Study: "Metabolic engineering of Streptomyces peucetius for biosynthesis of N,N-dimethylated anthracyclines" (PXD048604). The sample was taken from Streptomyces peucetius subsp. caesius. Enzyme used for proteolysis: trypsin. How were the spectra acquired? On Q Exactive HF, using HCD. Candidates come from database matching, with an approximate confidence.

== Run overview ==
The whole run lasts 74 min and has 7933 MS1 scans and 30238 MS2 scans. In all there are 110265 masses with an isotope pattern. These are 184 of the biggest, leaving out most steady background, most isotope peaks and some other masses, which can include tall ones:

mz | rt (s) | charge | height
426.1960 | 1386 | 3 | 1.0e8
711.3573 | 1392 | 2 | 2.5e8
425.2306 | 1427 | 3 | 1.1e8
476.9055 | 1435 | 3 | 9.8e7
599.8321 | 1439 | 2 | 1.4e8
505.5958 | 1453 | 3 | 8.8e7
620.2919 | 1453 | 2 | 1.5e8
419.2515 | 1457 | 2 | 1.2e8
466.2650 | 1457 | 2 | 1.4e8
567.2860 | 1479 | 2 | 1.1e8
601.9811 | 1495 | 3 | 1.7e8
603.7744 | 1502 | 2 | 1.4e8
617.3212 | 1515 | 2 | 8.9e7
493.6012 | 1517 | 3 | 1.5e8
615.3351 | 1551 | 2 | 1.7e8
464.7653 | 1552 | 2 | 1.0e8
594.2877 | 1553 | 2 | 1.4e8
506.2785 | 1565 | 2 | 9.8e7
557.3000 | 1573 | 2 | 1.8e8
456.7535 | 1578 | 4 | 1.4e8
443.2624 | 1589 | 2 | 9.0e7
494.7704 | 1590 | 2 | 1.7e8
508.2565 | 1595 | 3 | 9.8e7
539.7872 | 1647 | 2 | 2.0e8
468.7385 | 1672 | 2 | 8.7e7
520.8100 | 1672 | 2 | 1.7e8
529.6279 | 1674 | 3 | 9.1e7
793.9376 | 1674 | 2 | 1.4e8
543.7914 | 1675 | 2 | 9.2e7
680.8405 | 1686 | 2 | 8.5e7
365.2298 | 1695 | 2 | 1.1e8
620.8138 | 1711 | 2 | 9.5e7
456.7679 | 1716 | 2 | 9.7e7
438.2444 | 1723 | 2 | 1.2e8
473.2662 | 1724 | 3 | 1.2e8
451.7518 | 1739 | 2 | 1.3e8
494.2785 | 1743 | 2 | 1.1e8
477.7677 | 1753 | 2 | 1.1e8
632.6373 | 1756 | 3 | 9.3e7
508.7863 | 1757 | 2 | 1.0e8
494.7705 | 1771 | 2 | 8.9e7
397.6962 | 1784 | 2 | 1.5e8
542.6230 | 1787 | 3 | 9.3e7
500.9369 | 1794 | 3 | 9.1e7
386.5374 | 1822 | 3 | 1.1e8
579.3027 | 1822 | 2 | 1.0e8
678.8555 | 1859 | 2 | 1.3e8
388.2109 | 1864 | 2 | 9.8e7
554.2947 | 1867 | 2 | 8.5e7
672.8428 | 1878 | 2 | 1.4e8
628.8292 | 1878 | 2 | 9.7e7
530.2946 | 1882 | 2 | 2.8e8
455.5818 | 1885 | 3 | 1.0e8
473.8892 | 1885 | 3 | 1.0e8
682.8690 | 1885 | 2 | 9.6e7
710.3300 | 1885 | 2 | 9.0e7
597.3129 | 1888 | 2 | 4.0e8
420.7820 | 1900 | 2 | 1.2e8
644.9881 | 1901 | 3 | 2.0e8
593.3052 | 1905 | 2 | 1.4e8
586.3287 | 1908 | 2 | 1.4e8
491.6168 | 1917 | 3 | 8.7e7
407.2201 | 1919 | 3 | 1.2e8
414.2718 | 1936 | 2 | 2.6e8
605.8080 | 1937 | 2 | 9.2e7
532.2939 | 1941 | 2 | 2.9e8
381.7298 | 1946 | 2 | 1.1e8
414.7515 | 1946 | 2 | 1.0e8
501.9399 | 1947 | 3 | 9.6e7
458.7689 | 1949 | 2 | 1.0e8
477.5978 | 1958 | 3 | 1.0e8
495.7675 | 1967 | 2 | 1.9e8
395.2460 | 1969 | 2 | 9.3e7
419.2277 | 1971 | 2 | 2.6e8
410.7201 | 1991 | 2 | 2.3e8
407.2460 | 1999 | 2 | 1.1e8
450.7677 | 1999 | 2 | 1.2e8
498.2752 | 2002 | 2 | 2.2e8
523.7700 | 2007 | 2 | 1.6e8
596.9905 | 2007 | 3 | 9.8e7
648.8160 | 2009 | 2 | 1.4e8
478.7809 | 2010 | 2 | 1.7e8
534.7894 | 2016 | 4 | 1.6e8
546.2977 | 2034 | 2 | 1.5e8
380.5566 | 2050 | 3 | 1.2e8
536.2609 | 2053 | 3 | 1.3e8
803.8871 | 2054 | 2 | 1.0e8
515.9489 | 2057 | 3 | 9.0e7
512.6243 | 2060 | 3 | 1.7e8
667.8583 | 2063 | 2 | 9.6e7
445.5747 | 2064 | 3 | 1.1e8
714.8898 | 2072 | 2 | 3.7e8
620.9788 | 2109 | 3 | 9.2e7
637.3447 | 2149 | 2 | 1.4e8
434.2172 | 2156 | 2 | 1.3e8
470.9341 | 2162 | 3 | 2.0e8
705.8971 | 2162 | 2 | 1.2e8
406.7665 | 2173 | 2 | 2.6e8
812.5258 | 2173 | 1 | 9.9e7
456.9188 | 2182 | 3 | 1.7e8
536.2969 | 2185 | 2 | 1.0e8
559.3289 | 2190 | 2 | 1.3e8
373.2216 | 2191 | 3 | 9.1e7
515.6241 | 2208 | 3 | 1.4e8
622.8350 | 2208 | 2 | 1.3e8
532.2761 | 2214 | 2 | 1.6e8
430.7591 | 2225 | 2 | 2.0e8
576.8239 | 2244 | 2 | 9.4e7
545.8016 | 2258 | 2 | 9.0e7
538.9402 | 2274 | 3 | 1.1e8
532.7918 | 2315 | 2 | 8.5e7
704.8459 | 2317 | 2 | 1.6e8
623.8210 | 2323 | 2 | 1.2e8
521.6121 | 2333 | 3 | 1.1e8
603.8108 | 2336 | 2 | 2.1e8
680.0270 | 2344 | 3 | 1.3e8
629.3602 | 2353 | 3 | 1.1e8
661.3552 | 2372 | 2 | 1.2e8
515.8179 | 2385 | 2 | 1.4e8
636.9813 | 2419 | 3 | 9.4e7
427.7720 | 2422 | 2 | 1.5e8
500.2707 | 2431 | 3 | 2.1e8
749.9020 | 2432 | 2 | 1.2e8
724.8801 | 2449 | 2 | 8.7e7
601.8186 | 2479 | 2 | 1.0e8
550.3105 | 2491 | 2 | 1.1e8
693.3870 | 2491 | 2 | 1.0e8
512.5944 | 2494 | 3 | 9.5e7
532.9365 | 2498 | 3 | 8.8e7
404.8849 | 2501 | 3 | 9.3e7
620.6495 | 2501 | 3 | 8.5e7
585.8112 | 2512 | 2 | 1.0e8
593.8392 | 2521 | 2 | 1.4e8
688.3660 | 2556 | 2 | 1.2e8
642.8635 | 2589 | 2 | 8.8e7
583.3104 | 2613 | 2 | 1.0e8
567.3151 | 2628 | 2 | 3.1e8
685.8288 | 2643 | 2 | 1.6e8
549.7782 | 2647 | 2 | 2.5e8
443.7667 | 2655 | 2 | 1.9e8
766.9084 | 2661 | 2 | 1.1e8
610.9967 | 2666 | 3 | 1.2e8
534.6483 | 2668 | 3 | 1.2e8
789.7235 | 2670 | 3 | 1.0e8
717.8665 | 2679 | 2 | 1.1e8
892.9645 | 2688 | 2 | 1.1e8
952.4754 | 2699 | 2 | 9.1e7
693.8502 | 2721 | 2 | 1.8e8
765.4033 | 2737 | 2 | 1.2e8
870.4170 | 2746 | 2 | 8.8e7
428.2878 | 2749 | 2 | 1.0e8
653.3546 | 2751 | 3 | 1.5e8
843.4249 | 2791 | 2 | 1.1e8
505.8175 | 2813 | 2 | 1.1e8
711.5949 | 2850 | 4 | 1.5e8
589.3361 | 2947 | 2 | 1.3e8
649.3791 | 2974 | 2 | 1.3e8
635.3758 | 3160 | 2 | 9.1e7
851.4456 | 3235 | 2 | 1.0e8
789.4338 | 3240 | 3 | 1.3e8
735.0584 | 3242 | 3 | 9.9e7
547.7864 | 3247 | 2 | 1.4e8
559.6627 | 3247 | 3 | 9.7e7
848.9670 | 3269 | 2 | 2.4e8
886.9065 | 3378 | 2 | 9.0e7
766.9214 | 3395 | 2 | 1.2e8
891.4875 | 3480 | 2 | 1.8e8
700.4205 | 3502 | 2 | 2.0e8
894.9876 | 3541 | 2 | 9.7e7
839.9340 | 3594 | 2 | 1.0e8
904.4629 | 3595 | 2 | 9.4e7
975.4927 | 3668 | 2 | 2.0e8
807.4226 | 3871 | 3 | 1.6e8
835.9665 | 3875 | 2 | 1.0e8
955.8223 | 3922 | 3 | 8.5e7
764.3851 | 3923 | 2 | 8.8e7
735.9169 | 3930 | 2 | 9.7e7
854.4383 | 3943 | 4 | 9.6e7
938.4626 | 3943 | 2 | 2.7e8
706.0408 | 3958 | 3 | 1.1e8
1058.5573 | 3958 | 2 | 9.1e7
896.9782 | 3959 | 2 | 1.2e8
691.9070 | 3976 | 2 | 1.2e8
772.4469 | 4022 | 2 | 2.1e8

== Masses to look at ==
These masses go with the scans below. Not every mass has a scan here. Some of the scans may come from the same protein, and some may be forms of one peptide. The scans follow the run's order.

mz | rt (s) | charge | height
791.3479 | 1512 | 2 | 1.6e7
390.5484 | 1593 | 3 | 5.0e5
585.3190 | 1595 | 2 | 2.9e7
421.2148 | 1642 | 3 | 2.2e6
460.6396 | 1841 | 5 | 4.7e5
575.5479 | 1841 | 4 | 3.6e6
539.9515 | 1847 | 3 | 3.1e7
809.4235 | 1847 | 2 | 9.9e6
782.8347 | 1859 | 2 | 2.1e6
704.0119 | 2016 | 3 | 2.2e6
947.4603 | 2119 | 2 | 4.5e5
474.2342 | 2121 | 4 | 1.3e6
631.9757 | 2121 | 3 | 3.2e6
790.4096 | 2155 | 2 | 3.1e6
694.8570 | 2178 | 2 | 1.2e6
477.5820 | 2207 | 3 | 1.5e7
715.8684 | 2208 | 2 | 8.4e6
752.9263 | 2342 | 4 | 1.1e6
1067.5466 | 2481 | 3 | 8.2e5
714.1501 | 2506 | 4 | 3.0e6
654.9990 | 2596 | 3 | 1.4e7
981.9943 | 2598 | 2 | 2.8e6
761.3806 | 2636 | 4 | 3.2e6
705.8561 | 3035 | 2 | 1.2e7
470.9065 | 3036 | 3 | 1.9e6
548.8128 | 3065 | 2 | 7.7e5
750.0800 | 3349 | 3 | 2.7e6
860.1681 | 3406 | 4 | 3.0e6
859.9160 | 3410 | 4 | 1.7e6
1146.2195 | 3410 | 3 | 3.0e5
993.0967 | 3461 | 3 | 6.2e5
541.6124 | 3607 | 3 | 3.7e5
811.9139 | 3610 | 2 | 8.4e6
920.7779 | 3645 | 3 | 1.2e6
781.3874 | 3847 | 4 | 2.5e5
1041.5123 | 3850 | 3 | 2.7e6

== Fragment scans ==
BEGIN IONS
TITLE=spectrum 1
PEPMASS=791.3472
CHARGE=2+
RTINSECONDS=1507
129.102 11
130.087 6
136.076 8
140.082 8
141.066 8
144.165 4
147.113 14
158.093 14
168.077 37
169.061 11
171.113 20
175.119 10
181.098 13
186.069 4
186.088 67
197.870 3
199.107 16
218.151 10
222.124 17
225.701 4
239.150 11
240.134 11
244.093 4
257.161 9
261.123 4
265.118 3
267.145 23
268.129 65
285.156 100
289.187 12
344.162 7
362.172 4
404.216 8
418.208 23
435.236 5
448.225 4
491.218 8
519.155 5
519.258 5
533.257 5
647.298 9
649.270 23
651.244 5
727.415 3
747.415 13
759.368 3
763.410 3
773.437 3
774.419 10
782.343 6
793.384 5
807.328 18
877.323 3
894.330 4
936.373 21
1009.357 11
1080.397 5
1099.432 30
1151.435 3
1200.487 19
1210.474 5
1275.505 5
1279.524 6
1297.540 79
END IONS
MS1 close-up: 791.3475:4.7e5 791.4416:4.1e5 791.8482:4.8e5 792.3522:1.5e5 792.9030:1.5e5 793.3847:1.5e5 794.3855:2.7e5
Best hit: QGVPTYEC[Carbamidomethyl]NEDAAK
Reliability: 99%
Assignments: 147.113 -> y1, 218.151 -> y2, 289.187 -> y3, 404.216 -> y4, 533.257 -> y5, 647.298 -> y6, 807.328 -> y7, 936.373 -> y8, 1099.432 -> y9, 1200.487 -> y10, 1297.540 -> y11, 649.270 -> y11(2+), 186.088 -> b2, 285.156 -> b3, 129.102 -> y1-H2O, 130.087 -> y1-NH3, 1279.524 -> y11-H2O, 168.077 -> b2-H2O, 169.061 -> b2-NH3, 267.145 -> b3-H2O, 268.129 -> b3-NH3, 1275.505 -> b11-H2O, 158.093 -> a2, 257.161 -> a3, 782.343 -> parent-H2O(2+), 171.113 -> int. PT-CO, 181.098 -> int. PT-H2O, 199.107 -> int. PT, 244.093 -> int. NE, 265.118 -> int. TY, 344.162 -> int. PTY-H2O, 362.172 -> int. PTY, 491.218 -> int. PTYE, 651.244 -> int. PTYEC[Carbamidomethyl], 136.076 -> immonium Y

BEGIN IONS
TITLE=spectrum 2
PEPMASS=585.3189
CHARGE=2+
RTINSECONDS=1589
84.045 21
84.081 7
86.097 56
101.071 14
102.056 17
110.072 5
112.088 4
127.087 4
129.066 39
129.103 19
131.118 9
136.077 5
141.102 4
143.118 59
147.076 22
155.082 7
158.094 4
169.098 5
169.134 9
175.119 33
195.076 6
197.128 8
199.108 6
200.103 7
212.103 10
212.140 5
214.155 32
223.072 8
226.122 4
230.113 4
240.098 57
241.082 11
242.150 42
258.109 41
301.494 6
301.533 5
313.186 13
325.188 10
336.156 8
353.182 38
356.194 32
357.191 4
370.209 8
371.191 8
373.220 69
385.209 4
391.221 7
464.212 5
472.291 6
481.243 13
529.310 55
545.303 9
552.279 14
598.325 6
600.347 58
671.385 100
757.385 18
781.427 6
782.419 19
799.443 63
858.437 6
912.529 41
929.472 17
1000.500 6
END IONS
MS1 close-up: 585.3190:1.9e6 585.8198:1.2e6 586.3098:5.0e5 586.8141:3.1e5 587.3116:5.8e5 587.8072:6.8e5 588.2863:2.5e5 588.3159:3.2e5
Best hit: EQLQAAGVPTR
Reliability: 99%
Assignments: 175.119 -> y1, 373.220 -> y3, 472.291 -> y4, 529.310 -> y5, 600.347 -> y6, 671.385 -> y7, 799.443 -> y8, 912.529 -> y9, 258.109 -> b2, 371.191 -> b3, 158.094 -> y1-NH3, 356.194 -> y3-NH3, 781.427 -> y8-H2O, 782.419 -> y8-NH3, 391.221 -> y8-H2O(2+), 240.098 -> b2-H2O, 241.082 -> b2-NH3, 353.182 -> b3-H2O, 481.243 -> b4-H2O, 552.279 -> b5-H2O, 102.056 -> a1, 230.113 -> a2, 129.066 -> int. AG, 169.134 -> int. VP-CO, 197.128 -> int. VP, 199.108 -> int. PT, 200.103 -> int. QA, 214.155 -> int. QL-CO, 242.150 -> int. QL, 313.186 -> int. LQA, 325.188 -> int. AGVP, 370.209 -> int. QLQ, 84.045 -> immonium E-H2O, 86.097 -> immonium L/I, 101.071 -> immonium Q, 112.088 -> immonium R-NH3

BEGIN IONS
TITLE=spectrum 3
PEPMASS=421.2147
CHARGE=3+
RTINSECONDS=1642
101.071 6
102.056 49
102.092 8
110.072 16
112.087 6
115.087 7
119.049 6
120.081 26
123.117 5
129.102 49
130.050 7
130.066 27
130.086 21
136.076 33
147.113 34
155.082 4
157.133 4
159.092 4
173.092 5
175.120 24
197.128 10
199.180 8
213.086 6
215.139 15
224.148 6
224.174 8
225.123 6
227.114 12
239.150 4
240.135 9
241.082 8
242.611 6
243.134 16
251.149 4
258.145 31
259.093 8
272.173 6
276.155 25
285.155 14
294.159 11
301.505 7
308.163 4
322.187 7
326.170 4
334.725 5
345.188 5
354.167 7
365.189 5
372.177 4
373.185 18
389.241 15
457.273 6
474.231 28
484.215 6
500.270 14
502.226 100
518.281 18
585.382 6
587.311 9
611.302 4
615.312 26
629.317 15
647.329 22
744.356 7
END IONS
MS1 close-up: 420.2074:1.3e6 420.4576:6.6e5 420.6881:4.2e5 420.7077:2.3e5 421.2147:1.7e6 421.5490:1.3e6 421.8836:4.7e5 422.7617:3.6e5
Best hit: SREELEELEK
Reliability: 99%
Assignments: 147.113 -> y1, 276.155 -> y2, 389.241 -> y3, 518.281 -> y4, 647.329 -> y5, 373.185 -> b3, 502.226 -> b4, 615.312 -> b5, 308.163 -> b5(2+), 744.356 -> b6, 129.102 -> y1-H2O, 130.086 -> y1-NH3, 258.145 -> y2-H2O, 130.066 -> y2-NH3(2+), 500.270 -> y4-H2O, 629.317 -> y5-H2O, 227.114 -> b2-NH3, 484.215 -> b4-H2O, 242.611 -> b4-H2O(2+), 345.188 -> a3, 474.231 -> a4, 215.139 -> int. EL-CO, 225.123 -> int. EL-H2O, 241.082 -> int. EE-H2O, 243.134 -> int. EL, 259.093 -> int. EE, 354.167 -> int. EEL-H2O, 372.177 -> int. EEL, 102.056 -> immonium E, 112.087 -> immonium R-NH3

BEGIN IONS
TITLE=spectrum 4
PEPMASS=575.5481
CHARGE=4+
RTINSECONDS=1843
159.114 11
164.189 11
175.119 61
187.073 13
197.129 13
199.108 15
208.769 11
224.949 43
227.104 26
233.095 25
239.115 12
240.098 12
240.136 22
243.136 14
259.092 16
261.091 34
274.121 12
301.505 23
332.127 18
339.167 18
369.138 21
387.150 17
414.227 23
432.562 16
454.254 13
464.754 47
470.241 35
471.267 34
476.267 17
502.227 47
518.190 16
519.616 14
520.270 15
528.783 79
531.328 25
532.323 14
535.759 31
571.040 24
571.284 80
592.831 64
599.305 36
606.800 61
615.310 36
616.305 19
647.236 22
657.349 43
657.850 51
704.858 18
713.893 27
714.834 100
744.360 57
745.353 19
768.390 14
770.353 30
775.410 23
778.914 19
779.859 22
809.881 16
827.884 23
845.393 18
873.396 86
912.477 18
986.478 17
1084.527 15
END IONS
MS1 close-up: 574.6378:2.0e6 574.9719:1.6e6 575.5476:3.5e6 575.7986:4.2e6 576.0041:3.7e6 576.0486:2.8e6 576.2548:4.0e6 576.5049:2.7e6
Relative to scan 3, the neutral mass is about 1037.54 Da heavier. Shared peaks include scan 3's b4, b5 and b6.
Best hit: SREELEELEKQTAERPQAR
Reliability: 99%
Assignments: 175.119 -> y1, 471.267 -> y4, 414.227 -> y7(2+), 464.754 -> y8(2+), 528.783 -> y9(2+), 592.831 -> y10(2+), 657.349 -> y11(2+), 713.893 -> y12(2+), 476.267 -> y12(3+), 502.227 -> b4, 615.310 -> b5, 744.360 -> b6, 873.396 -> b7, 986.478 -> b8, 520.270 -> y9-NH3(2+), 571.040 -> parent-H2O(4+), 571.284 -> parent-NH3(4+), 243.136 -> int. EL, 259.092 -> int. EE, 657.850 -> y11(2+) iso1

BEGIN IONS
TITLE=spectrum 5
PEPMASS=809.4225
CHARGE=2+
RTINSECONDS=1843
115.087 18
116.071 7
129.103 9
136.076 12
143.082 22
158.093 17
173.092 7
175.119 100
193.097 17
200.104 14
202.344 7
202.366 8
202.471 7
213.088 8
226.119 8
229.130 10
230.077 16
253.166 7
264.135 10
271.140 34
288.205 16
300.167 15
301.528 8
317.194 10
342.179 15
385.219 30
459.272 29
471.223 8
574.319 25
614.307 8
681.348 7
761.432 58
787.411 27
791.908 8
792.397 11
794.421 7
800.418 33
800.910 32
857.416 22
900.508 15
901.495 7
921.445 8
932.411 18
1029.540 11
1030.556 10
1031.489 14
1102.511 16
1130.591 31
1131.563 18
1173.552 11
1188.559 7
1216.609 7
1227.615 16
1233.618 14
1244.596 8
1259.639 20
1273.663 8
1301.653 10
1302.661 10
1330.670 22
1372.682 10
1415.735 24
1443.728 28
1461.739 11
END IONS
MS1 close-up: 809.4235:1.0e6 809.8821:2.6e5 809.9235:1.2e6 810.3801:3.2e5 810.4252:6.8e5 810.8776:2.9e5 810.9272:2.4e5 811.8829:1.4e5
Best hit: AAQAETERPSFIAAR
Reliability: 99%
Assignments: 175.119 -> y1, 317.194 -> y3, 761.432 -> y7, 459.272 -> y8(2+), 574.319 -> y10(2+), 143.082 -> b2, 271.140 -> b3, 342.179 -> b4, 471.223 -> b5, 857.416 -> b8, 1188.559 -> b11, 1301.653 -> b12, 1372.682 -> b13, 1443.728 -> b14, 158.093 -> y1-NH3, 229.130 -> y2-NH3, 300.167 -> y3-NH3, 900.508 -> y8-NH3, 1029.540 -> y9-NH3, 1130.591 -> y10-NH3, 1259.639 -> y11-NH3, 1330.670 -> y12-NH3, 115.087 -> a2, 1273.663 -> a12, 1415.735 -> a14, 800.418 -> parent-H2O(2+), 800.910 -> parent-NH3(2+), 200.104 -> int. AQ, 1302.661 -> b12 iso1

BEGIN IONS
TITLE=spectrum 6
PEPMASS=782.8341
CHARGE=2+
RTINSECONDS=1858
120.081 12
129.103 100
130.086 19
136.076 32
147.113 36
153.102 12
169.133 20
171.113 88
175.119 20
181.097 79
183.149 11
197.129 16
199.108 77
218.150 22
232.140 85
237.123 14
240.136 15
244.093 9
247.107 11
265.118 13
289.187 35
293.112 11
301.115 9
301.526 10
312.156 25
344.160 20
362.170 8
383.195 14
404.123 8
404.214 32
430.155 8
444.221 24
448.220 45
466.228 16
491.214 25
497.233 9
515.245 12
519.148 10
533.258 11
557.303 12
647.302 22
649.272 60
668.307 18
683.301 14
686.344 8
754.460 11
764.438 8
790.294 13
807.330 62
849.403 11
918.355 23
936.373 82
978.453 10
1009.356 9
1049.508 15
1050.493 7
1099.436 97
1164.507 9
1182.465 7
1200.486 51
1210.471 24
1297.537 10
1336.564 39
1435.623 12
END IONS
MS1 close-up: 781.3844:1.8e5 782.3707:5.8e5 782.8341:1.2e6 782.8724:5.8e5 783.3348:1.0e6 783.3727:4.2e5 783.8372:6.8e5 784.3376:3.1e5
Against scan 1, the neutral mass is about 17.03 Da lighter. Shared peaks include that scan's y5, y6, y7, y8, y9, y10, y11 and y11(2+).
Best hit: [Gln->pyro-Glu]-QGVPTYEC[Carbamidomethyl]NEDAAK
Reliability: 99%
Assignments: 147.113 -> y1, 218.150 -> y2, 289.187 -> y3, 404.214 -> y4, 533.258 -> y5, 647.302 -> y6, 807.330 -> y7, 936.373 -> y8, 1099.436 -> y9, 1200.486 -> y10, 1297.537 -> y11, 649.272 -> y11(2+), 466.228 -> b5, 129.103 -> y1-H2O, 130.086 -> y1-NH3, 515.245 -> y5-H2O, 1182.465 -> y10-H2O, 1435.623 -> y13-H2O, 448.220 -> b5-H2O, 240.136 -> a3, 169.133 -> int. VP-CO, 171.113 -> int. PT-CO, 181.097 -> int. PT-H2O, 197.129 -> int. VP, 199.108 -> int. PT, 237.123 -> int. TY-CO, 244.093 -> int. NE, 247.107 -> int. TY-H2O, 265.118 -> int. TY, 293.112 -> int. YE, 344.160 -> int. PTY-H2O, 362.170 -> int. PTY, 404.123 -> int. EC[Carbamidomethyl]N, 430.155 -> int. NEDA, 491.214 -> int. PTYE, 519.148 -> int. C[Carbamidomethyl]NED, 136.076 -> immonium Y

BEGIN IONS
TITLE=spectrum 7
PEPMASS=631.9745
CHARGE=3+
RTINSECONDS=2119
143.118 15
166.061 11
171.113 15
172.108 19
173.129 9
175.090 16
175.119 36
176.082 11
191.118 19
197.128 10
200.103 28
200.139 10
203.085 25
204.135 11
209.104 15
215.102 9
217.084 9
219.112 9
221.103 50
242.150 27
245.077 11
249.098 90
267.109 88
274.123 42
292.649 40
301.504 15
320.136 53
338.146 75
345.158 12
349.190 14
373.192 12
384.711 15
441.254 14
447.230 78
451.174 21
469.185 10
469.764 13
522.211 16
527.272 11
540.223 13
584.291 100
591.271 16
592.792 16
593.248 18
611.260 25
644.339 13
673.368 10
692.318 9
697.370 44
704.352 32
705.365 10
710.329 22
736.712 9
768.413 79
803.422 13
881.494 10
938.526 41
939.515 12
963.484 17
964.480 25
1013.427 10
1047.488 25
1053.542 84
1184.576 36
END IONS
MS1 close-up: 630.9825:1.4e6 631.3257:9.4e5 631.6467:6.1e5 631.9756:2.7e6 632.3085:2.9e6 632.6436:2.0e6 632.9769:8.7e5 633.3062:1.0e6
Best hit: EHAMAAVMN[Deamidated]GIALHGNTR
Reliability: 99%
Assignments: 175.119 -> y1, 447.230 -> y4, 584.291 -> y5, 292.649 -> y5(2+), 697.370 -> y6, 349.190 -> y6(2+), 768.413 -> y7, 384.711 -> y7(2+), 881.494 -> y8, 441.254 -> y8(2+), 938.526 -> y9, 469.764 -> y9(2+), 1053.542 -> y10, 527.272 -> y10(2+), 1184.576 -> y11, 592.792 -> y11(2+), 267.109 -> b2, 338.146 -> b3, 469.185 -> b4, 540.223 -> b5, 611.260 -> b6, 710.329 -> b7, 1013.427 -> b10, 704.352 -> y14-H2O(2+), 249.098 -> b2-H2O, 320.136 -> b3-H2O, 451.174 -> b4-H2O, 522.211 -> b5-H2O, 593.248 -> b6-H2O, 692.318 -> b7-H2O, 143.118 -> int. AV-CO, 171.113 -> int. AV, 175.090 -> int. AM-CO, 203.085 -> int. AM, 209.104 -> int. HA, 242.150 -> int. AAV, 274.123 -> int. AMA, 345.158 -> int. AMAA, 373.192 -> int. MAAV

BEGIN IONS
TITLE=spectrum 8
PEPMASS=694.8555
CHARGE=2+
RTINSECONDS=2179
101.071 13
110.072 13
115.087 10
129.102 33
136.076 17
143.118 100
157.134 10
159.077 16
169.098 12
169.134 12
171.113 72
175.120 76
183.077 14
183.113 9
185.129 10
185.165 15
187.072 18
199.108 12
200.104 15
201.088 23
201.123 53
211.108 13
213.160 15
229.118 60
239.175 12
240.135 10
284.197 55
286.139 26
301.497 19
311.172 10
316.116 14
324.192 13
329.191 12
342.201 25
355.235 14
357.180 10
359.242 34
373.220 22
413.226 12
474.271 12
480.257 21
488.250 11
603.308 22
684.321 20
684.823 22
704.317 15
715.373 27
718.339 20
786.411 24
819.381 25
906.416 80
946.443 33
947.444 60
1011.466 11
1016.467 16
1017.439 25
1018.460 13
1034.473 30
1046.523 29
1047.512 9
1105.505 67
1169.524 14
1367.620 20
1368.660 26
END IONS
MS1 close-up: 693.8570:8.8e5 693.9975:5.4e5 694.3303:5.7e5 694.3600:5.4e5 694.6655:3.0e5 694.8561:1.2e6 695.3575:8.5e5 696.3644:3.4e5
Best hit: GLIAQSTDEDALR
Reliability: 99%
Assignments: 175.120 -> y1, 359.242 -> y3, 474.271 -> y4, 603.308 -> y5, 718.339 -> y6, 819.381 -> y7, 906.416 -> y8, 1034.473 -> y9, 1105.505 -> y10, 171.113 -> b2, 284.197 -> b3, 355.235 -> b4, 786.411 -> b8, 1016.467 -> y9-H2O, 1017.439 -> y9-NH3, 143.118 -> a2, 157.134 -> int. IA-CO, 159.077 -> int. DA-CO, 185.129 -> int. IA, 187.072 -> int. DA, 200.104 -> int. AQ, 316.116 -> int. EDA, 101.071 -> immonium Q

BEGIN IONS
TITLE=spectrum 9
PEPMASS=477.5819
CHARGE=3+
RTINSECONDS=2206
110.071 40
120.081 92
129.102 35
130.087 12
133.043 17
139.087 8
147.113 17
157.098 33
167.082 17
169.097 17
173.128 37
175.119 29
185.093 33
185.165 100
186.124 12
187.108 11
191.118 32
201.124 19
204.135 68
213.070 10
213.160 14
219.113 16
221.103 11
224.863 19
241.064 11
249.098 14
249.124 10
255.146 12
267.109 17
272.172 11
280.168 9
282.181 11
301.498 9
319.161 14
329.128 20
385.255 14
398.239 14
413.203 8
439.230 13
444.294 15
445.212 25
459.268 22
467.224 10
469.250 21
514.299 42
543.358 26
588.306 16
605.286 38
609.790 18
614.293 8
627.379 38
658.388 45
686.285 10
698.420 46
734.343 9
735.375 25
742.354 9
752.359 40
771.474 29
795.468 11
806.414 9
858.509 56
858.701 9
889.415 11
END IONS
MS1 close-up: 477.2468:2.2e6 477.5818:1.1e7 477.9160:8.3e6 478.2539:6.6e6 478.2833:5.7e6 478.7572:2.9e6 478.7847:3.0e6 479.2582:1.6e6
Best hit: IVSLEHFGASADGK
Reliability: 99%
Assignments: 147.113 -> y1, 204.135 -> y2, 319.161 -> y3, 605.286 -> y7, 752.359 -> y8, 889.415 -> y9, 445.212 -> y9(2+), 609.790 -> y12(2+), 213.160 -> b2, 129.102 -> y1-H2O, 130.087 -> y1-NH3, 186.124 -> y2-H2O, 187.108 -> y2-NH3, 734.343 -> y8-H2O, 282.181 -> b3-H2O, 185.165 -> a2, 467.224 -> int. SLEH, 110.071 -> immonium H, 120.081 -> immonium F
Likely interfering peptide: C[Carbamidomethyl]PAIEIPR/2 at m/z 478.26, with 175.119 -> y1, 272.172 -> y2, 329.128 -> b3, 385.255 -> y3, 514.299 -> y4, 627.379 -> y5, 698.420 -> y6, 795.468 -> y7

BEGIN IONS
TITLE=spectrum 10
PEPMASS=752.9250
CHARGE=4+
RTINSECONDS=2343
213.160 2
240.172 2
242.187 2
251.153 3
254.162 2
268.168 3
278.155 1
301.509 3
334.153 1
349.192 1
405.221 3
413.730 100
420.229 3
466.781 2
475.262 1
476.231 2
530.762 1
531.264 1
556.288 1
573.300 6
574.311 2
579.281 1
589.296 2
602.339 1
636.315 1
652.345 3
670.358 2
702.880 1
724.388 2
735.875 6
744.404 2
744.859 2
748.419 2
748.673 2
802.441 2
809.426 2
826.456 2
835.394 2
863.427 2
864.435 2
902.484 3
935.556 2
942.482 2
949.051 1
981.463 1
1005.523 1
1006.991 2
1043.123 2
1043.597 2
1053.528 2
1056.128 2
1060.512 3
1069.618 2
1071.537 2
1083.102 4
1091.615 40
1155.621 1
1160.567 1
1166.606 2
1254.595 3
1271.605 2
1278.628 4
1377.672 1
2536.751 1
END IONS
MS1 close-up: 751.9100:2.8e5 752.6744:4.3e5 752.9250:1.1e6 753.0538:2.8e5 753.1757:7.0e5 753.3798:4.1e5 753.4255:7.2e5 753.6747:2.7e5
Best hit: RLQLAGHRPLALVGGATGQIGDPRPTAER as its M+1 isotope
Reliability: 60%
Assignments: 573.300 -> y5, 826.456 -> y7, 413.730 -> y7(2+), 466.781 -> b8(2+), 949.051 -> b19(2+), 1091.615 -> b22(2+), 405.221 -> y7-NH3(2+), 1083.102 -> b22-NH3(2+), 748.419 -> parent-NH3(4+), 213.160 -> int. LV, 254.162 -> int. RP, 652.345 -> int. PRPTAE, 748.673 -> parent-NH3(4+) iso1

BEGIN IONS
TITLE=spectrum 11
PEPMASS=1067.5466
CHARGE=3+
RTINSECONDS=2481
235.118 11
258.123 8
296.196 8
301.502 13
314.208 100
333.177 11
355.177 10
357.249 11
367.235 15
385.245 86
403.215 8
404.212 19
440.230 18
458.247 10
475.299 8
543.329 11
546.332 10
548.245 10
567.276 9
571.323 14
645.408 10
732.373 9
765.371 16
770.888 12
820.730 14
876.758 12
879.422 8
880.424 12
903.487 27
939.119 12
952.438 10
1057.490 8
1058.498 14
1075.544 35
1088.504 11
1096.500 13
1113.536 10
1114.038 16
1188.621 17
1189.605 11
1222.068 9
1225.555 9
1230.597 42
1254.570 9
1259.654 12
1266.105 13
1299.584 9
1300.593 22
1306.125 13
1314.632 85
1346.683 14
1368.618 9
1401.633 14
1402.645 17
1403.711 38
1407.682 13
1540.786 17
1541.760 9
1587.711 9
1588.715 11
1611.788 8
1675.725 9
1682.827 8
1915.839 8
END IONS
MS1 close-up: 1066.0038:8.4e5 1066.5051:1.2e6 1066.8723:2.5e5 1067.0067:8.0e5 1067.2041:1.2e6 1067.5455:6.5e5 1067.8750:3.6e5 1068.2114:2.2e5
Best hit: SIIAWPAPHAQNTEAAHGSALGDEEVAATKR as its M+2 isotope
Reliability: 90%
Assignments: 475.299 -> y4, 546.332 -> y5, 645.408 -> y6, 903.487 -> y8, 1075.544 -> y10, 1188.621 -> y11, 1259.654 -> y12, 1346.683 -> y13, 1403.711 -> y14, 1540.786 -> y15, 770.888 -> y15(2+), 1611.788 -> y16, 1682.827 -> y17, 1113.536 -> y22(2+), 1230.597 -> y24(2+), 1266.105 -> y25(2+), 1314.632 -> y26(2+), 1407.682 -> y27(2+), 314.208 -> b3, 385.245 -> b4, 571.323 -> b5, 1058.498 -> y10-NH3, 1222.068 -> y24-NH3(2+), 1306.125 -> y26-NH3(2+), 296.196 -> b3-H2O, 367.235 -> b4-H2O, 357.249 -> a4, 543.329 -> a5, 235.118 -> int. PH, 258.123 -> int. AW, 355.177 -> int. AWP, 1114.038 -> y22(2+) iso1

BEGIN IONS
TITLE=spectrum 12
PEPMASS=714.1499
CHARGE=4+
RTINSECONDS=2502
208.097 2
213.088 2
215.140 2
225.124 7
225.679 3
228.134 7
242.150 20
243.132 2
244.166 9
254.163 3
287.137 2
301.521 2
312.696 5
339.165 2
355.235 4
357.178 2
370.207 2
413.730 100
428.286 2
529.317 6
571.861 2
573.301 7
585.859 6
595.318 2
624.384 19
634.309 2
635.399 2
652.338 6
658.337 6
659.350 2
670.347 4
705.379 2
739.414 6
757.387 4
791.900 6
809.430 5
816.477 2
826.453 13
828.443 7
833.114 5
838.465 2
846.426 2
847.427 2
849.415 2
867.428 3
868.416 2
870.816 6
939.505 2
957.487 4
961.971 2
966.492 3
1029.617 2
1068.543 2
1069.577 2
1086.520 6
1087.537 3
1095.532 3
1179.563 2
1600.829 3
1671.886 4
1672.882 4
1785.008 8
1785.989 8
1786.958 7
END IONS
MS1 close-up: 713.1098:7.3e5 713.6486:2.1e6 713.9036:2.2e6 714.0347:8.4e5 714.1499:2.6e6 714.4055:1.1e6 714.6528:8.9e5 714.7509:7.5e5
Best hit: LQLAGHRPLALVGGATGQIGDPRPTAER as its M+2 isotope
Reliability: 90%
Assignments: 573.301 -> y5, 826.453 -> y7, 413.730 -> y7(2+), 791.900 -> y16(2+), 833.114 -> y25(3+), 870.816 -> y26(3+), 242.150 -> b2, 355.235 -> b3, 529.317 -> b10(2+), 585.859 -> b11(2+), 635.399 -> b12(2+), 287.137 -> y2-NH3, 225.124 -> b2-NH3, 213.088 -> int. DP, 254.163 -> int. RP, 370.207 -> int. QLAG, 652.338 -> int. PRPTAE

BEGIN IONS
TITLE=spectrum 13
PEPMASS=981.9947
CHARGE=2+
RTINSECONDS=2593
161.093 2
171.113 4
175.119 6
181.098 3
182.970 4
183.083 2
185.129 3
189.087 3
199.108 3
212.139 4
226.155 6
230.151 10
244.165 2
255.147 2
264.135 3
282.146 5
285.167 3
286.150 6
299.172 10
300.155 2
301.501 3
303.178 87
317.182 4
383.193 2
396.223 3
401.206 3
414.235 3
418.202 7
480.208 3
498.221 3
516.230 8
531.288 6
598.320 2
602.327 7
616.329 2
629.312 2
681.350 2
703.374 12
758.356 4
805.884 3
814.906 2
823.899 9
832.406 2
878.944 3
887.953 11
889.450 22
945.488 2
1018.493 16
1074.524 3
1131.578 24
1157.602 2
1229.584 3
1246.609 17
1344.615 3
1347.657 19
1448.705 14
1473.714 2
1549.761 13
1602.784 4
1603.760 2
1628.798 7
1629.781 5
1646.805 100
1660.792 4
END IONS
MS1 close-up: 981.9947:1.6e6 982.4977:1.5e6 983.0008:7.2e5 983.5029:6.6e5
Best hit: STKPTTTDLEWTALDQR
Reliability: 99%
Assignments: 175.119 -> y1, 303.178 -> y2, 418.202 -> y3, 531.288 -> y4, 602.327 -> y5, 703.374 -> y6, 889.450 -> y7, 1018.493 -> y8, 1131.578 -> y9, 1246.609 -> y10, 1347.657 -> y11, 1448.705 -> y12, 1549.761 -> y13, 1646.805 -> y14, 823.899 -> y14(2+), 887.953 -> y15(2+), 189.087 -> b2, 317.182 -> b3, 414.235 -> b4, 616.329 -> b6, 832.406 -> b8, 945.488 -> b9, 1074.524 -> b10, 1660.792 -> b15, 285.167 -> y2-H2O, 286.150 -> y2-NH3, 1229.584 -> y10-NH3, 1628.798 -> y14-H2O, 1629.781 -> y14-NH3, 814.906 -> y14-H2O(2+), 878.944 -> y15-H2O(2+), 299.172 -> b3-H2O, 300.155 -> b3-NH3, 396.223 -> b4-H2O, 598.320 -> b6-H2O, 161.093 -> a2, 171.113 -> int. PT-CO, 181.098 -> int. PT-H2O, 185.129 -> int. AL, 199.108 -> int. PT, 212.139 -> int. TK-H2O, 226.155 -> int. KP, 230.151 -> int. TK, 401.206 -> int. PTTT, 516.230 -> int. PTTTD, 629.312 -> int. PTTTDL

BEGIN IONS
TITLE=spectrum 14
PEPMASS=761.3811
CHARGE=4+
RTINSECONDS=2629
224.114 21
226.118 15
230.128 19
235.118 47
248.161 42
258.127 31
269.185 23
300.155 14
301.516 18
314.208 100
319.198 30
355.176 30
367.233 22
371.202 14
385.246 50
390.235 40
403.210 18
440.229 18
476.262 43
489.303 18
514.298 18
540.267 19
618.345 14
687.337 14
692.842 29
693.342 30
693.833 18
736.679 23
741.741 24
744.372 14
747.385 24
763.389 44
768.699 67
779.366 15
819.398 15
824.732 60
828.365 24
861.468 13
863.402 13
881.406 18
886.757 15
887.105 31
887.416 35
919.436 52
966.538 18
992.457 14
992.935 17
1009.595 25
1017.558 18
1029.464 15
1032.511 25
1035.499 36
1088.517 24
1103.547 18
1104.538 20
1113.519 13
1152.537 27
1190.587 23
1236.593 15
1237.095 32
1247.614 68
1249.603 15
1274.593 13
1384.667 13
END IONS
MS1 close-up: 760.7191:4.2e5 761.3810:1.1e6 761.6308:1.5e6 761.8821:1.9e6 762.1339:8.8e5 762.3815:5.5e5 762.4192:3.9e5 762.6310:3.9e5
Best hit: SIIAWPAPHAQNTEAAHGSALGDEEVAATK
Reliability: 80%
Other candidates: SIIAWPAPHAQNTEAAHGSALGEDEVAATK 15%
More than one sequence is compatible with the scan.
Assignments (first sequence): 248.161 -> y2, 319.198 -> y3, 390.235 -> y4, 489.303 -> y5, 618.345 -> y6, 747.385 -> y7, 919.436 -> y9, 1032.511 -> y10, 1103.547 -> y11, 1190.587 -> y12, 1247.614 -> y13, 1384.667 -> y14, 692.842 -> y14(2+), 1035.499 -> y21(2+), 1152.537 -> y23(2+), 768.699 -> y23(3+), 1236.593 -> y25(2+), 824.732 -> y25(3+), 886.757 -> y26(3+), 314.208 -> b3, 385.246 -> b4, 819.398 -> y17-H2O(2+), 367.233 -> b4-H2O, 235.118 -> int. PH, 300.155 -> int. EVA, 355.176 -> int. AWP, 403.210 -> int. PAPH, 693.342 -> y14(2+) iso1, 1237.095 -> y25(2+) iso1

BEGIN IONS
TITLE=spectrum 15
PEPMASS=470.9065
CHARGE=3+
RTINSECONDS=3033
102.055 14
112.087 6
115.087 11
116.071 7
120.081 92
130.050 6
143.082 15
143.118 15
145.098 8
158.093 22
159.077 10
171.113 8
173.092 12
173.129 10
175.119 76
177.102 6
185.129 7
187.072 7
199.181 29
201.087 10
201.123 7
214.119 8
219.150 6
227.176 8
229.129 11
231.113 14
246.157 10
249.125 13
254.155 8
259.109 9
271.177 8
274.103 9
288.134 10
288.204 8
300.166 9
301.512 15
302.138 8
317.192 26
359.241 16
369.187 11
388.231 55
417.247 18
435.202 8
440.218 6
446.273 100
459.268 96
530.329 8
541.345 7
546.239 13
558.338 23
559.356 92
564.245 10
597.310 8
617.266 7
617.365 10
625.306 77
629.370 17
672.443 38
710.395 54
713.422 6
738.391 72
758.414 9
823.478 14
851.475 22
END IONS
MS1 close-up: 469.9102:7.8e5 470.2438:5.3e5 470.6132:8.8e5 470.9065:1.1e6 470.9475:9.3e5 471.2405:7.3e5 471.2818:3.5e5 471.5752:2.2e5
Best hit: EFGFTAEAVAAAAR
Reliability: 99%
Assignments: 175.119 -> y1, 246.157 -> y2, 317.192 -> y3, 388.231 -> y4, 459.268 -> y5, 558.338 -> y6, 629.370 -> y7, 758.414 -> y8, 158.093 -> y1-NH3, 229.129 -> y2-NH3, 300.166 -> y3-NH3, 259.109 -> b2-H2O, 564.245 -> b5-H2O, 102.055 -> a1, 249.125 -> a2, 214.119 -> int. AAA, 302.138 -> int. TAE, 112.087 -> immonium R-NH3, 120.081 -> immonium F
Likely interfering peptide: RPDAAGGILLSALR/3 at m/z 470.61, with 288.204 -> y2, 359.241 -> y3, 369.187 -> b3, 446.273 -> y4, 559.356 -> y5, 625.306 -> b7, 672.443 -> y6, 738.391 -> b8, 851.475 -> b9

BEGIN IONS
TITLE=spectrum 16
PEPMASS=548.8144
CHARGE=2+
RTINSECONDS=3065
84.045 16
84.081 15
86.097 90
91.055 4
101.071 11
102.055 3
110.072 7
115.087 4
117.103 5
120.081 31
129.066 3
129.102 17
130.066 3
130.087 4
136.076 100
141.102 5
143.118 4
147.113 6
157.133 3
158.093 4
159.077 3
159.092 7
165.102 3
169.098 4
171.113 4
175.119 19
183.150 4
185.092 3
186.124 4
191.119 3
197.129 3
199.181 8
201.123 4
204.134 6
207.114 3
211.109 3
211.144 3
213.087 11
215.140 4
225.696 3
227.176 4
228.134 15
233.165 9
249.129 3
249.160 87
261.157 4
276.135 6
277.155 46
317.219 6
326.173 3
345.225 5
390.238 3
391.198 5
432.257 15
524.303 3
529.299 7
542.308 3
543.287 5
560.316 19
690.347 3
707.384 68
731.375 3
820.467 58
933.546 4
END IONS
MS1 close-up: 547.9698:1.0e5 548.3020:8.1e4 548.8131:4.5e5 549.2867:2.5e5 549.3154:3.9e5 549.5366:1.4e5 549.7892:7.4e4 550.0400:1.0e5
Best hit: unknown

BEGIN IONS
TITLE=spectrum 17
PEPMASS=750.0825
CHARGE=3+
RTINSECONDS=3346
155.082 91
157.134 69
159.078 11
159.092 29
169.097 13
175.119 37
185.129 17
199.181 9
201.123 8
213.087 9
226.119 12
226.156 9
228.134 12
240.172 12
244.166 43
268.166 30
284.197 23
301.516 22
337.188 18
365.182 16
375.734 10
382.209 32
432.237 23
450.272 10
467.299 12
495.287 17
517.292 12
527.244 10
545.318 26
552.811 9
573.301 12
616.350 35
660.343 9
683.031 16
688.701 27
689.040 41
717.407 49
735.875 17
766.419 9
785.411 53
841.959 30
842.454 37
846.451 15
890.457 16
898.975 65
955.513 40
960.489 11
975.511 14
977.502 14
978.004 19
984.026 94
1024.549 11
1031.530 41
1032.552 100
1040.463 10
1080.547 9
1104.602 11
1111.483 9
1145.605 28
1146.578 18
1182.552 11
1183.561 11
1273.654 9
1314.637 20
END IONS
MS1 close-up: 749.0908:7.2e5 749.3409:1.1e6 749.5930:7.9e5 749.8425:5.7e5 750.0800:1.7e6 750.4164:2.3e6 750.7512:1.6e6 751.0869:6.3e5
Best hit: AIPGLNIVRPADANETAIAWR
Reliability: 99%
Assignments: 175.119 -> y1, 432.237 -> y3, 545.318 -> y4, 616.350 -> y5, 717.407 -> y6, 846.451 -> y7, 960.489 -> y8, 1031.530 -> y9, 1314.637 -> y12, 735.875 -> y13(2+), 785.411 -> y14(2+), 841.959 -> y15(2+), 898.975 -> y16(2+), 955.513 -> y17(2+), 984.026 -> y18(2+), 1032.552 -> y19(2+), 688.701 -> y19(3+), 185.129 -> b2, 766.419 -> b15(2+), 890.457 -> y16-NH3(2+), 975.511 -> y18-NH3(2+), 157.134 -> a2, 155.082 -> int. PG, 169.097 -> int. PA, 228.134 -> int. LN, 268.166 -> int. IPG, 382.209 -> int. PGLN, 159.092 -> immonium W, 689.040 -> y19(3+) iso1, 842.454 -> y15(2+) iso1

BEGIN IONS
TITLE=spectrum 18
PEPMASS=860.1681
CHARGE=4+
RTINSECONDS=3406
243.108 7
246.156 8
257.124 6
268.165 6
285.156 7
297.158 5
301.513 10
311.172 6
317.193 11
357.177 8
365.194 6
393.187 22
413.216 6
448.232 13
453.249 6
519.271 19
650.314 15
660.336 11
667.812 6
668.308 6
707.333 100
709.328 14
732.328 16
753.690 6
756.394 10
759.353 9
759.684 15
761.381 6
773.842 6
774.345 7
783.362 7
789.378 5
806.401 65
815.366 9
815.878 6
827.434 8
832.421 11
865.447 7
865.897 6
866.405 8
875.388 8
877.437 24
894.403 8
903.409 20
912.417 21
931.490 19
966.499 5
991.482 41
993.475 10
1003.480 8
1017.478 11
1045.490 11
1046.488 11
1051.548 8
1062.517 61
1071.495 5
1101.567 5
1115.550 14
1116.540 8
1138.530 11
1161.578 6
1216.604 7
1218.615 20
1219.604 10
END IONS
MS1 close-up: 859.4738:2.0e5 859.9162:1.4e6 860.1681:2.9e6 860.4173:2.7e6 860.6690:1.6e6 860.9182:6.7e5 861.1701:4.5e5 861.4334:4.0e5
Best hit: TPGHPEYGHTTGVETTTGPLGQGVANAVGMAMAAR as its M+1 isotope
Reliability: 99%
Assignments: 246.156 -> y2, 317.193 -> y3, 448.232 -> y4, 519.271 -> y5, 650.314 -> y6, 707.333 -> y7, 806.401 -> y8, 877.437 -> y9, 991.482 -> y10, 1062.517 -> y11, 1161.578 -> y12, 1218.615 -> y13, 1101.567 -> y23(2+), 393.187 -> b4, 667.812 -> b13(2+), 732.328 -> b14(2+), 912.417 -> b18(2+), 1017.478 -> b20(2+), 1138.530 -> b23(2+), 759.353 -> b23(3+), 789.378 -> y8-NH3, 1045.490 -> y11-NH3, 773.842 -> b15-H2O(2+), 903.409 -> b18-H2O(2+), 365.194 -> a4, 243.108 -> int. GQG, 257.124 -> int. ANA, 268.165 -> int. GPL, 285.156 -> int. QGV, 357.177 -> int. TTGP, 453.249 -> int. PLGQG, 668.308 -> b13(2+) iso1, 759.684 -> b23(3+) iso1, 774.345 -> b15-H2O(2+) iso1, 1046.488 -> y11-NH3 iso1

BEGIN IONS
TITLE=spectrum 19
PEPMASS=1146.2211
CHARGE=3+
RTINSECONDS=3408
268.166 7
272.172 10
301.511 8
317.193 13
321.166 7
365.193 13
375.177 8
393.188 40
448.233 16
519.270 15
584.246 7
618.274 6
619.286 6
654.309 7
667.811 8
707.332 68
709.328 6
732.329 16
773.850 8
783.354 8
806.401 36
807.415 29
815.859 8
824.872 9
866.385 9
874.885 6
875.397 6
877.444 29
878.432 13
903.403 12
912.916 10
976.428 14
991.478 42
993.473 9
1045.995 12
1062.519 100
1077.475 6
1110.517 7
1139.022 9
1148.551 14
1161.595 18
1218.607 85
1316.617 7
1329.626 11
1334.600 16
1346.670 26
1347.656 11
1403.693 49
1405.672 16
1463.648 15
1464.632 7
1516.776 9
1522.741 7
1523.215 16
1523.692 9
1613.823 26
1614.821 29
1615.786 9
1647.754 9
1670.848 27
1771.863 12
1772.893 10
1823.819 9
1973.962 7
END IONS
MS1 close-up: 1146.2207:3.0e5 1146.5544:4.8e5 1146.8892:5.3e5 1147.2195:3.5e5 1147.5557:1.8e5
Best hit: TPGHPEYGHTTGVETTTGPLGQGVANAVGMAMAAR
Reliability: 99%
Assignments: 317.193 -> y3, 448.233 -> y4, 519.270 -> y5, 707.332 -> y7, 806.401 -> y8, 877.444 -> y9, 991.478 -> y10, 1062.519 -> y11, 1161.595 -> y12, 1218.607 -> y13, 1346.670 -> y14, 1403.693 -> y15, 1516.776 -> y16, 1613.823 -> y17, 807.415 -> y17(2+), 1670.848 -> y18, 1522.741 -> y31(2+), 393.188 -> b4, 619.286 -> b6, 976.428 -> b9, 1077.475 -> b10, 618.274 -> b12(2+), 1334.600 -> b13, 667.811 -> b13(2+), 1463.648 -> b14, 732.329 -> b14(2+), 1823.819 -> b18, 1045.995 -> b21(2+), 1329.626 -> y14-NH3, 375.177 -> b4-H2O, 1316.617 -> b13-H2O, 773.850 -> b15-H2O(2+), 1647.754 -> b16-H2O, 903.403 -> b18-H2O(2+), 365.193 -> a4, 268.166 -> int. GPL, 584.246 -> int. PEYGH, 1614.821 -> y17 iso1

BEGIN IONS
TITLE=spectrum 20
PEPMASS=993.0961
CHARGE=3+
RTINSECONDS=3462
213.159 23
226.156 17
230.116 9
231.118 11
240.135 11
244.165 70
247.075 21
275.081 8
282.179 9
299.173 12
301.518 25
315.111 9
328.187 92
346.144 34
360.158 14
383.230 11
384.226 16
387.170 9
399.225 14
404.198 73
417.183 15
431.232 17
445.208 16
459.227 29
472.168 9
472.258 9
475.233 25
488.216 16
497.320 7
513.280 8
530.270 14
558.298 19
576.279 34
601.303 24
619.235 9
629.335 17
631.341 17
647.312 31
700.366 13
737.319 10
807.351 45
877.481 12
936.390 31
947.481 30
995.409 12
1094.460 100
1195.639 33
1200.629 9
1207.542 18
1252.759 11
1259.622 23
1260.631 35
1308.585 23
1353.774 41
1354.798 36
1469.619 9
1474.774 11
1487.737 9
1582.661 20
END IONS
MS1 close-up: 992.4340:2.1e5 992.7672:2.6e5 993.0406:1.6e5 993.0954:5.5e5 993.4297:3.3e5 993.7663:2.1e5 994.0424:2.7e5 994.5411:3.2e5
Best hit: VLDMVAAMDDEGFGGC[Carbamidomethyl]TLTGEC[Carbamidomethyl]ATAC[Carbamidomethyl]PK as its M+1 isotope
Reliability: 99%
Assignments: 244.165 -> y2, 404.198 -> y3, 475.233 -> y4, 576.279 -> y5, 647.312 -> y6, 807.351 -> y7, 936.390 -> y8, 1094.460 -> y10, 1207.542 -> y11, 1308.585 -> y12, 1582.661 -> y15, 213.159 -> b2, 328.187 -> b3, 459.227 -> b4, 558.298 -> b5, 629.335 -> b6, 700.366 -> b7, 226.156 -> y2-H2O, 387.170 -> y3-NH3, 431.232 -> a4, 231.118 -> int. MV, 247.075 -> int. DM, 275.081 -> int. GGC[Carbamidomethyl], 346.144 -> int. DMV, 360.158 -> int. LDM, 417.183 -> int. DMVA

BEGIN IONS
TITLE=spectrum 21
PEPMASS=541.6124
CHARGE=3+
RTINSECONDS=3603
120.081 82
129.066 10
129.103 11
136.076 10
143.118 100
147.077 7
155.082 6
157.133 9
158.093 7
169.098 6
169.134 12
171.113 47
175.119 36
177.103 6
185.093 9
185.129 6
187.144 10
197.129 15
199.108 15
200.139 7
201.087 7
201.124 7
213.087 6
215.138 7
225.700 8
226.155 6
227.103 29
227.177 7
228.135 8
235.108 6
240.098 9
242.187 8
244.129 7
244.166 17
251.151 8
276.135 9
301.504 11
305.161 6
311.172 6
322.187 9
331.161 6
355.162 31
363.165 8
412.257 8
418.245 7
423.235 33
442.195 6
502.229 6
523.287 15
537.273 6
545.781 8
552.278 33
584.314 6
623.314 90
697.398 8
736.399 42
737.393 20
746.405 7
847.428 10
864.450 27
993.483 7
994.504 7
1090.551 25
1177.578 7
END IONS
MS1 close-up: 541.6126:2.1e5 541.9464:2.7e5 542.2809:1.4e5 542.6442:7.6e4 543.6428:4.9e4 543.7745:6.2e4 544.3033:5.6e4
Best hit: AVAGFSPEQIAETFR
Reliability: 99%
Assignments: 175.119 -> y1, 322.187 -> y2, 423.235 -> y3, 552.278 -> y4, 623.314 -> y5, 736.399 -> y6, 864.450 -> y7, 1090.551 -> y9, 545.781 -> y9(2+), 1177.578 -> y10, 171.113 -> b2, 158.093 -> y1-NH3, 305.161 -> y2-NH3, 847.428 -> y7-NH3, 537.273 -> y9-NH3(2+), 143.118 -> a2, 129.066 -> int. AG, 157.133 -> int. IA-CO, 185.093 -> int. SP, 185.129 -> int. IA, 199.108 -> int. PE-CO, 201.087 -> int. AE, 227.103 -> int. PE, 228.135 -> int. VAG, 235.108 -> int. FS, 276.135 -> int. AGF, 355.162 -> int. PEQ, 363.165 -> int. AGFS, 442.195 -> int. SPEQ, 120.081 -> immonium F

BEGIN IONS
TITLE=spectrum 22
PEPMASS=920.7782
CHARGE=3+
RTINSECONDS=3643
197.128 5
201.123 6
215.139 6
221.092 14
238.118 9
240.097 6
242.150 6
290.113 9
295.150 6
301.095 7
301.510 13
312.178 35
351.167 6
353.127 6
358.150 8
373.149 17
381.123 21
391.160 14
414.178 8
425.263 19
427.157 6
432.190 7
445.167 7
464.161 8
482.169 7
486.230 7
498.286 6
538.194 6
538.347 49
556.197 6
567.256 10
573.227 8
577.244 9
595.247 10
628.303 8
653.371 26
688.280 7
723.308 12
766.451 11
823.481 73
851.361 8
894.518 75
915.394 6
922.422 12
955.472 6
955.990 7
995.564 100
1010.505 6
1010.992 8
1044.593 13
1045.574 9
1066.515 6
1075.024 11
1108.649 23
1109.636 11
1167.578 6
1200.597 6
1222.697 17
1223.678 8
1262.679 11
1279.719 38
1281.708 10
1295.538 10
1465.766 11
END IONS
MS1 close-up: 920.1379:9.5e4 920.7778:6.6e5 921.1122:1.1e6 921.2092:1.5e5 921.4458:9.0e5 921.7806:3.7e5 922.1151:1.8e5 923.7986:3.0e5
Best hit: YGC[Carbamidomethyl]TLQQGGSDQWGNLTAGLDLIHR
Reliability: 99%
Assignments: 312.178 -> y2, 425.263 -> y3, 538.347 -> y4, 653.371 -> y5, 766.451 -> y6, 823.481 -> y7, 894.518 -> y8, 995.564 -> y9, 498.286 -> y9(2+), 1108.649 -> y10, 1222.697 -> y11, 1279.719 -> y12, 1465.766 -> y13, 955.472 -> y18(2+), 221.092 -> b2, 381.123 -> b3, 482.169 -> b4, 595.247 -> b5, 723.308 -> b6, 851.361 -> b7, 1295.538 -> b12, 295.150 -> y2-NH3, 1262.679 -> y12-NH3, 1010.505 -> y19-H2O(2+), 1010.992 -> y19-NH3(2+), 1075.024 -> y20-NH3(2+), 464.161 -> b4-H2O, 577.244 -> b5-H2O, 353.127 -> a3, 197.128 -> int. TL-H2O, 215.139 -> int. TL, 242.150 -> int. LQ, 358.150 -> int. WGN, 432.190 -> int. GC[Carbamidomethyl]TL

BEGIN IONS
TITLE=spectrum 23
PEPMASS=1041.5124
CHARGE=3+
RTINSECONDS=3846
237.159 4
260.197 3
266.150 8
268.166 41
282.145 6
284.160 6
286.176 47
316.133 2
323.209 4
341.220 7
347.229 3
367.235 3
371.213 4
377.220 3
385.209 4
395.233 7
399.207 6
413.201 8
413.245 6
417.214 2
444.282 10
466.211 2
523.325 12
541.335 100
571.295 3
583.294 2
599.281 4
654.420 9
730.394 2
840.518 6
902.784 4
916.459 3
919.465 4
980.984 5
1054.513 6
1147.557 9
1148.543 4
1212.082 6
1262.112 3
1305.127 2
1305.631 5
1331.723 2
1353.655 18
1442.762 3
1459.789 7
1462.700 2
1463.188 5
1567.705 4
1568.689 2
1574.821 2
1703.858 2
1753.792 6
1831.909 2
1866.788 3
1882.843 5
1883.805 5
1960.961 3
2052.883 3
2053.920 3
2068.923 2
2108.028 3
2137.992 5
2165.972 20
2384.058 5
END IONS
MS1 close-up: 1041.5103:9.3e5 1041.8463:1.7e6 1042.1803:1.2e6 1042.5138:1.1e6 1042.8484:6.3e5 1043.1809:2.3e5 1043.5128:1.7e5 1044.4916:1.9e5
Best hit: VVSMPSVEWFEEQDQGYRDSVLPPSLK
Reliability: 99%
Assignments: 260.197 -> y2, 347.229 -> y3, 444.282 -> y4, 541.335 -> y5, 654.420 -> y6, 840.518 -> y8, 1331.723 -> y12, 1459.789 -> y13, 730.394 -> y13(2+), 1574.821 -> y14, 1831.909 -> y16, 916.459 -> y16(2+), 1960.961 -> y17, 980.984 -> y17(2+), 2108.028 -> y18, 1054.513 -> y18(2+), 1147.557 -> y19(2+), 1212.082 -> y20(2+), 1305.127 -> y22(2+), 1353.655 -> y23(2+), 1462.700 -> y25(2+), 286.176 -> b3, 417.214 -> b4, 523.325 -> y5-H2O, 1442.762 -> y13-NH3, 268.166 -> b3-H2O, 399.207 -> b4-H2O, 583.294 -> b6-H2O, 266.150 -> int. PSV-H2O, 282.145 -> int. PPS, 284.160 -> int. PSV, 316.133 -> int. SMP, 413.201 -> int. PSVE, 599.281 -> int. PSVEW, 1305.631 -> y22(2+) iso1

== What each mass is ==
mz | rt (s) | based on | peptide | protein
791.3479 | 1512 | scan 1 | QGVPTYEC[Carbamidomethyl]NEDAAK | tkt
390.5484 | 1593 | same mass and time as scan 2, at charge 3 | EQLQAAGVPTR | tkt
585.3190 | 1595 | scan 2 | EQLQAAGVPTR | tkt
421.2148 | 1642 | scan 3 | SREELEELEK | tyrS
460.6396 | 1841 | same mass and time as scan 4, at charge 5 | SREELEELEKQTAERPQAR | tyrS
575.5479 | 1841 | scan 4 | SREELEELEKQTAERPQAR | tyrS
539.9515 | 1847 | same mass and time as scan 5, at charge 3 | AAQAETERPSFIAAR | tkt
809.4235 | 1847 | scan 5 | AAQAETERPSFIAAR | tkt
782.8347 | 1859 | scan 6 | [Gln->pyro-Glu]-QGVPTYEC[Carbamidomethyl]NEDAAK | tkt
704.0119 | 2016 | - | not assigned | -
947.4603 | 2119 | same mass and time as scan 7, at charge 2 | EHAMAAVMN[Deamidated]GIALHGNTR | tkt
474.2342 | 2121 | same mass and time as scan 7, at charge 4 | EHAMAAVMN[Deamidated]GIALHGNTR | tkt
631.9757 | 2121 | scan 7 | EHAMAAVMN[Deamidated]GIALHGNTR | tkt
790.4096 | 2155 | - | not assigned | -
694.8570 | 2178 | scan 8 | GLIAQSTDEDALR | tyrS
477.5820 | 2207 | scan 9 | IVSLEHFGASADGK | tkt
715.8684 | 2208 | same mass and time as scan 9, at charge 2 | IVSLEHFGASADGK | tkt
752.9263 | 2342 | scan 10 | RLQLAGHRPLALVGGATGQIGDPRPTAER as its M+1 isotope (uncertain) | tyrS, if the peptide is right
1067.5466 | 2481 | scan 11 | SIIAWPAPHAQNTEAAHGSALGDEEVAATKR as its M+2 isotope | tkt
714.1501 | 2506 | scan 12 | LQLAGHRPLALVGGATGQIGDPRPTAER as its M+2 isotope | tyrS
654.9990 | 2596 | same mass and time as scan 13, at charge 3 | STKPTTTDLEWTALDQR | tkt
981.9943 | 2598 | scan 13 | STKPTTTDLEWTALDQR | tkt
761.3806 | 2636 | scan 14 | SIIAWPAPHAQNTEAAHGSALGDEEVAATK (uncertain) | tkt, if the peptide is right
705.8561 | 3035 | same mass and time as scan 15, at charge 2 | EFGFTAEAVAAAAR | tkt
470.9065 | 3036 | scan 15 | EFGFTAEAVAAAAR | tkt
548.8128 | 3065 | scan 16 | not assigned | -
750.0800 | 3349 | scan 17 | AIPGLNIVRPADANETAIAWR | tkt
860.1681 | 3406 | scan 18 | TPGHPEYGHTTGVETTTGPLGQGVANAVGMAMAAR as its M+1 isotope | tkt
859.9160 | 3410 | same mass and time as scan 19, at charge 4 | TPGHPEYGHTTGVETTTGPLGQGVANAVGMAMAAR | tkt
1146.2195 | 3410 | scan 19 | TPGHPEYGHTTGVETTTGPLGQGVANAVGMAMAAR | tkt
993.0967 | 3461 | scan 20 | VLDMVAAMDDEGFGGC[Carbamidomethyl]TLTGEC[Carbamidomethyl]ATAC[Carbamidomethyl]PK as its M+1 isotope | -
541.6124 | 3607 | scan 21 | AVAGFSPEQIAETFR | -
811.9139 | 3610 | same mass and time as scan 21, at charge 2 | AVAGFSPEQIAETFR | -
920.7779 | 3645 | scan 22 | YGC[Carbamidomethyl]TLQQGGSDQWGNLTAGLDLIHR | tyrS
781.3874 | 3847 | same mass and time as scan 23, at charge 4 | VVSMPSVEWFEEQDQGYRDSVLPPSLK | tkt
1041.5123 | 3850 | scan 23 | VVSMPSVEWFEEQDQGYRDSVLPPSLK | tkt

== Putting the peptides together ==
- Scans 1, 2, 5, 6, 7, 9, 11, 13, 15, 17, 18, 19 and 23: 11 peptides of Transketolase (tkt, A0ABY6I696). These scans cover residues 2-18, 109-143, 249-294, 435-452, 508-528, 551-564, 596-633, 656-669 and 674-687 of its 695 residues. Scan 14 may belong here too.
- Scans 3, 4, 8, 12 and 22: 5 peptides of Tyrosine--tRNA ligase (tyrS, A0ABY6I6N4). These scans cover residues 12-24, 59-86, 185-209 and 275-293 of its 422 residues. Scan 10 may belong here too.